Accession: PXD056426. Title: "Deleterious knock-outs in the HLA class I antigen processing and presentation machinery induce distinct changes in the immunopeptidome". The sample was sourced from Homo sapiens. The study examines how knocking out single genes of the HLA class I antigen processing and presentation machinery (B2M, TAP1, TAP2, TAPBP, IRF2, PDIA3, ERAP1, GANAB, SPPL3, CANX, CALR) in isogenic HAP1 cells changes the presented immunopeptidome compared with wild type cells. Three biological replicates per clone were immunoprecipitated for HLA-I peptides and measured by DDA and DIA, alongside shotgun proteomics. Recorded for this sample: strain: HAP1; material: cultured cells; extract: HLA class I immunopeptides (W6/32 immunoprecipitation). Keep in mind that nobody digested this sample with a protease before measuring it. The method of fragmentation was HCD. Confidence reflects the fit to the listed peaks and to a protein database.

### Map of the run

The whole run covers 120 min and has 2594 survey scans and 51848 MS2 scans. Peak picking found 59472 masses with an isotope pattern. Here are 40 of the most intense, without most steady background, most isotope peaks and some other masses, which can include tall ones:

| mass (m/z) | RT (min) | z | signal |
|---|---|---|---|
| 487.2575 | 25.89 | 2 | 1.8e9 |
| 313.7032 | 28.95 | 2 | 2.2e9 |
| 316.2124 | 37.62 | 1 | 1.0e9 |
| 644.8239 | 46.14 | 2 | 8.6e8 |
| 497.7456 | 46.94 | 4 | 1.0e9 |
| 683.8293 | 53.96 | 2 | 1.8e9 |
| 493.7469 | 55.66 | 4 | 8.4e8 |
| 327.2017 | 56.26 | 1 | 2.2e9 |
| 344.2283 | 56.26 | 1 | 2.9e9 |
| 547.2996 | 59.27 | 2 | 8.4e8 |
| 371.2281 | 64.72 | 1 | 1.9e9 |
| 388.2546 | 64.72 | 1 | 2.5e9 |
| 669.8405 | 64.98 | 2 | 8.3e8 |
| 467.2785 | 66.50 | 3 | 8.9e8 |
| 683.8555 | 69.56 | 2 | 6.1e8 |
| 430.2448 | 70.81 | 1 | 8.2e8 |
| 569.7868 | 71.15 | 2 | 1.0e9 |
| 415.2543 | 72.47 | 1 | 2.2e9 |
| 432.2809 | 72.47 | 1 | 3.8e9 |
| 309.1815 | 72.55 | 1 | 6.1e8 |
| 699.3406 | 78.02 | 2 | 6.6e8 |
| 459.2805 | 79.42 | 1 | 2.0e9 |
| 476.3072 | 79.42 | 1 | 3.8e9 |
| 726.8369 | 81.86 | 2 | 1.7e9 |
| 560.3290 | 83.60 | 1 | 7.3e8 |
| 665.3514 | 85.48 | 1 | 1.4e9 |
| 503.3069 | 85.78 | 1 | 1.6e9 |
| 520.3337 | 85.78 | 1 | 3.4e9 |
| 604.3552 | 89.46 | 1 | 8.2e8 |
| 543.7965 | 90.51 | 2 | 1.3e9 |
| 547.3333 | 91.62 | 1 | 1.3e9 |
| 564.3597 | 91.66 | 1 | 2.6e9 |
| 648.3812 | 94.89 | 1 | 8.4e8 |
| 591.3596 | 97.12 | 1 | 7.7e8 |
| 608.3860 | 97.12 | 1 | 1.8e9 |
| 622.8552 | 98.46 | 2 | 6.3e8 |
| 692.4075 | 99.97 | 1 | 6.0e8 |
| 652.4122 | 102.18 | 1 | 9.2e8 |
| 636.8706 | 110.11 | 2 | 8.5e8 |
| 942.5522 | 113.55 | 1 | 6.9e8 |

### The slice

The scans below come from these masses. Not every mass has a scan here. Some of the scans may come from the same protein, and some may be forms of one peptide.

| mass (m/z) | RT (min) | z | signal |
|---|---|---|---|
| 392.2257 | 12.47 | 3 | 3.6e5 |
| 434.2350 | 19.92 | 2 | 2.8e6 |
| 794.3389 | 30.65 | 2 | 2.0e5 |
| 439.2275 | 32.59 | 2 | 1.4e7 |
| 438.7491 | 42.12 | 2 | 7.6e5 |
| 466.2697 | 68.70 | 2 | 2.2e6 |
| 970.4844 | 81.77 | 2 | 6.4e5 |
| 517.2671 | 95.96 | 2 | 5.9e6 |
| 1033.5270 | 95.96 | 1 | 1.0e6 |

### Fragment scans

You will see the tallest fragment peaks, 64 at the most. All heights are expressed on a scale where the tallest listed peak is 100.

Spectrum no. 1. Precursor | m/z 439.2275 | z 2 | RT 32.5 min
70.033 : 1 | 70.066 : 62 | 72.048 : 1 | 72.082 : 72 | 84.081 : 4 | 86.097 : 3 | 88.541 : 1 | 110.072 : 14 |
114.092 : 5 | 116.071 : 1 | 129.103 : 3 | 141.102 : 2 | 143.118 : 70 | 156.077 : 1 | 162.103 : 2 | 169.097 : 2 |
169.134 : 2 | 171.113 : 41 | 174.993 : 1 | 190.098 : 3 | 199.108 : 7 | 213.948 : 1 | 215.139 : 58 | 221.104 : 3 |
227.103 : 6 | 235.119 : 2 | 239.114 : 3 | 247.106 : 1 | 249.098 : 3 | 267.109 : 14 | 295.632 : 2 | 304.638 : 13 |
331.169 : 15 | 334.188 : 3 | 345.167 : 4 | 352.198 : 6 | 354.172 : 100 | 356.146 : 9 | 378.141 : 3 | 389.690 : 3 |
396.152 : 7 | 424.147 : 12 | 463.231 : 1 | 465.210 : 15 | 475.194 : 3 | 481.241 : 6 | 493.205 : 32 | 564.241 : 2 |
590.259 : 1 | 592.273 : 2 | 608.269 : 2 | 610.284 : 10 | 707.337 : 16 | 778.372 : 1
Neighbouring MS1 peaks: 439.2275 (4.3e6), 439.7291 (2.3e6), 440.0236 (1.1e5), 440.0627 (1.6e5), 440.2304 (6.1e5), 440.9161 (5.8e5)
Putative IDs:
1. VAPEEHPV 98%
Protein: Actin, cytoplasmic 2 (ACTG1, P63261) (or a close relative)
Labelled peaks: 70.066 imm. P; 72.082 imm. V; 110.072 imm. H; 141.102 internal-AP-CO; 143.118 a2; 169.097 internal-AP; 171.113 b2; 199.108 internal-PE-CO; 215.139 y2; 227.103 internal-PE; 235.119 internal-HP; 239.114 internal-EH-CO; 249.098 internal-EH-H2O; 267.109 internal-EH; 334.188 y3-H2O; 345.167 y6-H2O^2+; 352.198 y3; 354.172 y6^2+; 356.146 internal-PEE; 378.141 internal-EEH-H2O; 389.690 y7^2+; 396.152 internal-EEH; 463.231 y4-H2O; 481.241 y4; 493.205 internal-PEEH; 590.259 internal-PEEHP; 592.273 y5-H2O; 610.284 y5; 707.337 y6; 778.372 y7

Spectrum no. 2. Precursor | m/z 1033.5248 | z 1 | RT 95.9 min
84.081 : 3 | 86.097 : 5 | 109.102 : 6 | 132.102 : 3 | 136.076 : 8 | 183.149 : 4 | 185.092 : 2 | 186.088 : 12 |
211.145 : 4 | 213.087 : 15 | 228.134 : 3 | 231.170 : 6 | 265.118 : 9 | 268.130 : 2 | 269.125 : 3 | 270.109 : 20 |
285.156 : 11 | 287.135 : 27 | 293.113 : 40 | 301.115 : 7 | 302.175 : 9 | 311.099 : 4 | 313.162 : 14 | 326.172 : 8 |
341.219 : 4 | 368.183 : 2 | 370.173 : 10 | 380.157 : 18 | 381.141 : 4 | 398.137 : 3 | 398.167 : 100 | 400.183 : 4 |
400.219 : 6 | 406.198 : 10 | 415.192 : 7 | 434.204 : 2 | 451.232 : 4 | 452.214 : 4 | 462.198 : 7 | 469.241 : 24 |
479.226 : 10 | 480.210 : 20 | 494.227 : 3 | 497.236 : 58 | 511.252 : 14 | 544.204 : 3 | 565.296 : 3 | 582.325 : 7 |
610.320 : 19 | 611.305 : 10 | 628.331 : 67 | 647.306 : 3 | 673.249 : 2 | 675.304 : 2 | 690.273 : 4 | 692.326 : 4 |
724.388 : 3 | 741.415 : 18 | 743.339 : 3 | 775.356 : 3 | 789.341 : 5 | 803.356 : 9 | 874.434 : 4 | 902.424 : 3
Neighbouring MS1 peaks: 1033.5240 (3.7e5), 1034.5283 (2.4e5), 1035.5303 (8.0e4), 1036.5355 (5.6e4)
Putative IDs:
1. YELPDGQVI 99%
Protein: Actin, cytoplasmic 2 (ACTG1, P63261) (or a close relative)
Labelled peaks: 86.097 imm. L/I; 132.102 y1; 136.076 imm. Y; 231.170 y2; 265.118 a2; 270.109 internal-PDG; 285.156 internal-GQV; 293.113 b2; 301.115 internal-DGQ; 326.172 internal-LPD; 341.219 y3-H2O; 398.167 internal-PDGQ; 400.183 internal-DGQV; 406.198 b3; 497.236 internal-PDGQV; 610.320 y6-H2O; 611.305 y6-NH3; 628.331 y6; 647.306 a6; 675.304 b6; 724.388 y7-NH3; 741.415 y7; 803.356 b7; 874.434 a8; 902.424 b8

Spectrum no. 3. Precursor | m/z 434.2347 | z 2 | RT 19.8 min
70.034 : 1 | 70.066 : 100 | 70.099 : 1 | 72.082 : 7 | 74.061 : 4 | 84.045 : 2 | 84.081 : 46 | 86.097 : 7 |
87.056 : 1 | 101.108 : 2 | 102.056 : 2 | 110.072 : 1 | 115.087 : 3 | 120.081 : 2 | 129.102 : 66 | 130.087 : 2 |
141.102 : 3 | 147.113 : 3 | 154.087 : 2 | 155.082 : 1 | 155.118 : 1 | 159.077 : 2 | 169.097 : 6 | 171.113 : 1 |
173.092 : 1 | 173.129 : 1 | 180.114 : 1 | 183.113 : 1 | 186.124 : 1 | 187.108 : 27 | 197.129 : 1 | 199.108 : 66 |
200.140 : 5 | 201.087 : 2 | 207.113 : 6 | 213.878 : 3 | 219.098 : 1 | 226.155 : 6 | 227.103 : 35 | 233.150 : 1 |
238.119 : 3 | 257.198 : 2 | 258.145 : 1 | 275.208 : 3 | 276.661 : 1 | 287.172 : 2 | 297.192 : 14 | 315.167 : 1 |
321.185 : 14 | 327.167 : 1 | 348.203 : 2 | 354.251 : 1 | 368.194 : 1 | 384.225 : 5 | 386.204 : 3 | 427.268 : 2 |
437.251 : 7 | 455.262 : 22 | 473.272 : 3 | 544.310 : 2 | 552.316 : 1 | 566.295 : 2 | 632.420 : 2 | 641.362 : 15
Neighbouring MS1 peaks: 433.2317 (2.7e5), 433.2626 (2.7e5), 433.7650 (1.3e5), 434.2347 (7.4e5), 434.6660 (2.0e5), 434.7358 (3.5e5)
Putative IDs:
1. PEPAKSAPA 95%
Protein: Histone H2B type 1-K (H2BC12, O60814) (or a close relative)
Labelled peaks: 70.066 imm. P; 84.045 imm. E-H2O; 84.081 imm. K-NH3; 101.108 imm. K; 102.056 imm. E; 159.077 internal-SA; 169.097 y2-H2O; 187.108 y2; 199.108 a2; 200.140 internal-AK; 227.103 b2; 258.145 y3; 287.172 internal-AKS; 297.192 internal-PAK; 321.185 y7^2+; 327.167 y4-H2O; 384.225 internal-PAKS; 455.262 y5-H2O; 473.272 y5; 544.310 y6; 552.316 internal-PAKSAP; 641.362 y7

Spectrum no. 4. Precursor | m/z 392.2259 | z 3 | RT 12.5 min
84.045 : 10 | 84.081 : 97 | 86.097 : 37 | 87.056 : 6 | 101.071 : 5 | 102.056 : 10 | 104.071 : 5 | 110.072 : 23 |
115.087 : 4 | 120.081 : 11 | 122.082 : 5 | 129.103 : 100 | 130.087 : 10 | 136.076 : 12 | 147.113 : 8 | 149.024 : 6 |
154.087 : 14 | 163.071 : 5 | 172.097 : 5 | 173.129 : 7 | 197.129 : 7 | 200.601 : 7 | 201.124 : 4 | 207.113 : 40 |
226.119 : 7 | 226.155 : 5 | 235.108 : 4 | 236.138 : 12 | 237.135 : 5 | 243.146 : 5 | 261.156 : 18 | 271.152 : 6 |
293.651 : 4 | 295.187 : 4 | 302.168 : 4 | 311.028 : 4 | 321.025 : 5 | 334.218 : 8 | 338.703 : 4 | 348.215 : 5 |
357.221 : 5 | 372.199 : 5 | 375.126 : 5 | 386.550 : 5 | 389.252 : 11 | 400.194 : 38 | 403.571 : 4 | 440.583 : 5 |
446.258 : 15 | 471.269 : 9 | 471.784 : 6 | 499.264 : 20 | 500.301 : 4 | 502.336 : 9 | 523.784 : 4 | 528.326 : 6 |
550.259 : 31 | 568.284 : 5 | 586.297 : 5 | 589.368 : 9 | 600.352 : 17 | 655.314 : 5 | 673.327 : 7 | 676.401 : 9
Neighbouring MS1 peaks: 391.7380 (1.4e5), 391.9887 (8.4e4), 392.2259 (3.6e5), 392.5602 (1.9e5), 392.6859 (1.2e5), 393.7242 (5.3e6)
Putative IDs:
1. NREVSSLKNK 99%
Protein: Myosin-9 (MYH9, P35579)
Labelled peaks: 84.045 imm. E-H2O; 84.081 imm. K-NH3; 86.097 imm. L/I; 87.056 a1; 102.056 imm. E; 129.103 y1-H2O; 130.087 y1-NH3; 147.113 y1; 200.601 b3^2+; 243.146 y2-H2O; 261.156 y2; 271.152 b2; 293.651 b5^2+; 295.187 y5^2+; 338.703 y6^2+; 372.199 a3; 386.550 prec-NH3^3+; 389.252 y3; 400.194 b3; 471.269 a4; 499.264 b4; 502.336 y4; 568.284 b5-H2O; 586.297 b5; 589.368 y5; 655.314 b6-H2O; 673.327 b6; 676.401 y6

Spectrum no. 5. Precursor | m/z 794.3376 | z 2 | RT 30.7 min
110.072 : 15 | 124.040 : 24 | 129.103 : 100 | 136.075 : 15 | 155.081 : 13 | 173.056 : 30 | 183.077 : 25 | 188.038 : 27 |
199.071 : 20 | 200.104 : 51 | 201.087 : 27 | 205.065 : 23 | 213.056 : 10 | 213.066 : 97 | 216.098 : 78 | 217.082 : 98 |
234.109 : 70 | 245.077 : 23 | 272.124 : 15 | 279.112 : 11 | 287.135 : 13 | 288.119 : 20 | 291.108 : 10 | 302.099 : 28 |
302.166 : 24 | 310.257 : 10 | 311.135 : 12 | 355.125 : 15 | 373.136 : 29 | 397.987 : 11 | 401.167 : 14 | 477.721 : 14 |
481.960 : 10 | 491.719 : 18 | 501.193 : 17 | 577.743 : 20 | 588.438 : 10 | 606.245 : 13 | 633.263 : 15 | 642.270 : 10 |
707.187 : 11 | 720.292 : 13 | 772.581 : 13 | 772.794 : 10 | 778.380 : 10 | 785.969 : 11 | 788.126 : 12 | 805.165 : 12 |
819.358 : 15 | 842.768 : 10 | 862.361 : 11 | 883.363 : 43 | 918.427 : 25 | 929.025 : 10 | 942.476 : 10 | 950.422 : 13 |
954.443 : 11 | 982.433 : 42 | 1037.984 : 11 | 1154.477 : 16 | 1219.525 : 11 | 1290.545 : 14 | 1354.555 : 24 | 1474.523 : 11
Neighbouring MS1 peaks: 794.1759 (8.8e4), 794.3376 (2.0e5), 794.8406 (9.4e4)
Putative IDs:
1. GM(ox)GQKDSYVGDEAQS 99%
Protein: Actin, cytoplasmic 2 (ACTG1, P63261) (or a close relative)
Labelled peaks: 136.075 imm. Y; 205.065 b2; 216.098 y2-H2O; 217.082 y2-NH3; 234.109 y2; 272.124 internal-VGD; 287.135 y3-H2O; 288.119 y3-NH3; 302.099 internal-GDE; 373.136 internal-GDEA; 401.167 internal-VGDE; 491.719 b9^2+; 577.743 b11^2+; 606.245 y6; 633.263 b6; 642.270 b12^2+; 720.292 b7; 883.363 b8; 918.427 b9-CH4SO; 954.443 a9; 982.433 b9; 1154.477 b11; 1219.525 b12-CH4SO; 1354.555 b13

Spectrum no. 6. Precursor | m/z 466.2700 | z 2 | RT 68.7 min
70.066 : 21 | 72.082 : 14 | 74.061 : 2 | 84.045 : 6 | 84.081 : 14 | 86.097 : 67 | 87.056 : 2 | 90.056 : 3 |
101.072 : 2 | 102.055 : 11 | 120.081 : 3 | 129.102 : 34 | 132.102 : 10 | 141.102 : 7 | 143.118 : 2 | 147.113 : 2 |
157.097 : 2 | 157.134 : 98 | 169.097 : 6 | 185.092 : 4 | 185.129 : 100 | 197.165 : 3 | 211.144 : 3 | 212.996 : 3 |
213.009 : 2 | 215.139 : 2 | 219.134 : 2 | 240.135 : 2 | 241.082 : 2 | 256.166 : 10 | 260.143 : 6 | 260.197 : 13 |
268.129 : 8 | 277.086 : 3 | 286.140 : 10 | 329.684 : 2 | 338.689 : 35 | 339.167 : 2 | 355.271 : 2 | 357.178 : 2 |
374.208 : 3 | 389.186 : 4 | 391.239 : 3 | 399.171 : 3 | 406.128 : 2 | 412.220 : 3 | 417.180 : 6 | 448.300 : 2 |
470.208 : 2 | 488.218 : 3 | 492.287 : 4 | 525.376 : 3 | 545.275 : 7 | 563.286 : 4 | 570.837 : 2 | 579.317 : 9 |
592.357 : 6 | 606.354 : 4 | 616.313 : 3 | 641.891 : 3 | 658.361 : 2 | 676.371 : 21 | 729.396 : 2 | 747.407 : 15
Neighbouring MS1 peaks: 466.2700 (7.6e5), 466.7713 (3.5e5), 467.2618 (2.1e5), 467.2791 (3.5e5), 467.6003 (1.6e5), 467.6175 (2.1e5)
Putative IDs:
1. ALAPSTMKI 99%
Protein: Actin, cytoplasmic 2 (ACTG1, P63261) (or a close relative)
Labelled peaks: 70.066 imm. P; 74.061 imm. T; 84.081 imm. K-NH3; 86.097 imm. L/I; 132.102 y1; 141.102 internal-AP-CO; 157.097 internal-PS-CO; 157.134 a2; 169.097 internal-AP; 185.092 internal-PS; 185.129 b2; 256.166 b3; 260.143 internal-MK; 260.197 y2; 268.129 internal-PST-H2O; 286.140 internal-PST; 329.684 y6-H2O^2+; 338.689 y6^2+; 357.178 internal-APST; 374.208 y7^2+; 391.239 y3; 417.180 internal-PSTM; 492.287 y4; 545.275 internal-PSTMK; 579.317 y5; 658.361 y6-H2O; 676.371 y6; 729.396 y7-H2O; 747.407 y7

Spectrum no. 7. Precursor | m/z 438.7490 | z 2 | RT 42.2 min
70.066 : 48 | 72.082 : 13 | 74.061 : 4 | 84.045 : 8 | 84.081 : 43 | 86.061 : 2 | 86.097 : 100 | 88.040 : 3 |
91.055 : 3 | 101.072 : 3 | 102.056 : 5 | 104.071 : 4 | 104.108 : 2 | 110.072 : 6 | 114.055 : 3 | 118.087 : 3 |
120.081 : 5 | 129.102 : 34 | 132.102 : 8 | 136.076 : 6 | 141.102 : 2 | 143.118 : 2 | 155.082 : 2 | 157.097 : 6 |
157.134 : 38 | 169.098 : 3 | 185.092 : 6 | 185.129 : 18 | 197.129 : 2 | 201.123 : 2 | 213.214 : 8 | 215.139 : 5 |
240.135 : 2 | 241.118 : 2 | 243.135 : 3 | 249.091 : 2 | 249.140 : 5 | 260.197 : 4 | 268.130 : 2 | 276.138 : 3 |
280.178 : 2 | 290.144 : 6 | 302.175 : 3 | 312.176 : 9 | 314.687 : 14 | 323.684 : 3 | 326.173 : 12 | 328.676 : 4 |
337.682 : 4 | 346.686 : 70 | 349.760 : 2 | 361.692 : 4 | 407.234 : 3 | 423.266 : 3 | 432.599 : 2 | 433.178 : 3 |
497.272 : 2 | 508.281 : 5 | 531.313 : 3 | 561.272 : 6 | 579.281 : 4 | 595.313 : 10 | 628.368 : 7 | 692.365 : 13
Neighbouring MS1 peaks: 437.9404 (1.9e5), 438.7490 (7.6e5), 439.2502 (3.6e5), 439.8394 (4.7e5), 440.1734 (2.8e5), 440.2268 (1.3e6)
Against scan 6, this peptide measures about 55.04 Da lighter. Shared peaks include scan 6's y1 and y2. Moved by the same mass, divided by the ion's charge: that scan's y7 to 692.365 (y6 here), y7^2+ to 346.686 (y6^2+ here).
Putative IDs:
1. LAPSTM(ox)KI 95%
Protein: Actin, cytoplasmic 2 (ACTG1, P63261) (or a close relative)
Labelled peaks: 70.066 imm. P; 74.061 imm. T; 84.081 imm. K-NH3; 86.097 imm. L/I; 132.102 y1; 141.102 internal-AP-CO; 157.097 internal-PS-CO; 157.134 a2; 169.098 internal-AP; 185.092 internal-PS; 185.129 b2; 249.091 internal-TM(ox); 260.197 y2; 276.138 internal-M(ox)K; 314.687 y6-CH4SO^2+; 337.682 y6-H2O^2+; 346.686 y6^2+; 407.234 y3; 433.178 internal-PSTM(ox); 508.281 y4; 531.313 y5-CH4SO; 561.272 internal-PSTM(ox)K; 595.313 y5; 628.368 y6-CH4SO; 692.365 y6

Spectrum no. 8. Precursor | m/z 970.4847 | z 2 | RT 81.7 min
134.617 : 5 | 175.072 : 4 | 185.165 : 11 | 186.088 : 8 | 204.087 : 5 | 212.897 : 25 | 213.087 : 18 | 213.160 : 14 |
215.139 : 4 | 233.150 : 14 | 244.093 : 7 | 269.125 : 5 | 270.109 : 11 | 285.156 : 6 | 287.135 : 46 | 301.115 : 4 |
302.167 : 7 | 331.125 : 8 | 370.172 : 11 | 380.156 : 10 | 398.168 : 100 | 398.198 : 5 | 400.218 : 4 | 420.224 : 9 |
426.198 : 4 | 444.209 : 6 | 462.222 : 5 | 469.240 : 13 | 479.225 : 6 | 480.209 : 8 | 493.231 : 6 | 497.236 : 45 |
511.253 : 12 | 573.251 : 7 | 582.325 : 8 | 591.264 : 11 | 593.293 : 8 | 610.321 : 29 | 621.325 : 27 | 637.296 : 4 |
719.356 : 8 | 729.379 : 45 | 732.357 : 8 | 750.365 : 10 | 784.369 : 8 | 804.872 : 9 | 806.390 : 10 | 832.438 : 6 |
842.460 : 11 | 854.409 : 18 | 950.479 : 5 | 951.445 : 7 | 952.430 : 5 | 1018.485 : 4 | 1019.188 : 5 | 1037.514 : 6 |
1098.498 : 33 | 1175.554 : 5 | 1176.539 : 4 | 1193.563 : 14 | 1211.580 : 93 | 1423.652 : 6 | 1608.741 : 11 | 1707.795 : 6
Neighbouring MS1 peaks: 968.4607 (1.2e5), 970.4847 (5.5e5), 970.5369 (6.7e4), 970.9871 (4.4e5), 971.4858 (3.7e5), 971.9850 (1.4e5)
Putative IDs:
1. SSSSLEKSYELPDGQVIT 99%
Protein: Actin, cytoplasmic 2 (ACTG1, P63261) (or a close relative)
Labelled peaks: 175.072 b2; 215.139 y2-H2O; 233.150 y2; 244.093 b3-H2O; 270.109 internal-PDG; 285.156 internal-GQV; 301.115 internal-DGQ; 331.125 b4-H2O; 398.168 internal-PDGQ; 444.209 b5-H2O; 462.222 b5; 493.231 internal-SYEL; 497.236 internal-PDGQV; 573.251 b6-H2O; 591.264 b6; 610.321 internal-PDGQVI; 719.356 b7; 729.379 y7; 804.872 b15^2+; 806.390 b8; 842.460 y8; 854.409 b16^2+; 951.445 b9-H2O; 952.430 b9-NH3; 1098.498 b10; 1193.563 b11-H2O; 1211.580 b11; 1423.652 b13; 1608.741 b15; 1707.795 b16

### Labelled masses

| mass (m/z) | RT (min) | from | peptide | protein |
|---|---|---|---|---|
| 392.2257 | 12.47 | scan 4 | NREVSSLKNK | MYH9 |
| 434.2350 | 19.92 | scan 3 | PEPAKSAPA | H2BC12 (or a close relative) |
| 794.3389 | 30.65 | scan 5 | GM(ox)GQKDSYVGDEAQS | ACTG1 (or a close relative) |
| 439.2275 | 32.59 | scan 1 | VAPEEHPV | ACTG1 (or a close relative) |
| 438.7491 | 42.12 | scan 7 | LAPSTM(ox)KI | ACTG1 (or a close relative) |
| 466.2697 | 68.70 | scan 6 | ALAPSTMKI | ACTG1 (or a close relative) |
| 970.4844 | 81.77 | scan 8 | SSSSLEKSYELPDGQVIT | ACTG1 (or a close relative) |
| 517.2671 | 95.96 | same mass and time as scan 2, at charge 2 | YELPDGQVI | ACTG1 (or a close relative) |
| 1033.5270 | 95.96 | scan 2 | YELPDGQVI | ACTG1 (or a close relative) |

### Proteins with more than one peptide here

- Scans 1, 2, 5, 6, 7 and 8: 6 peptides of Actin, cytoplasmic 2 (ACTG1, P63261). These scans cover residues 46-60, 96-103, 232-249 and 319-327 of its 375 residues. Each could also come from a close relative.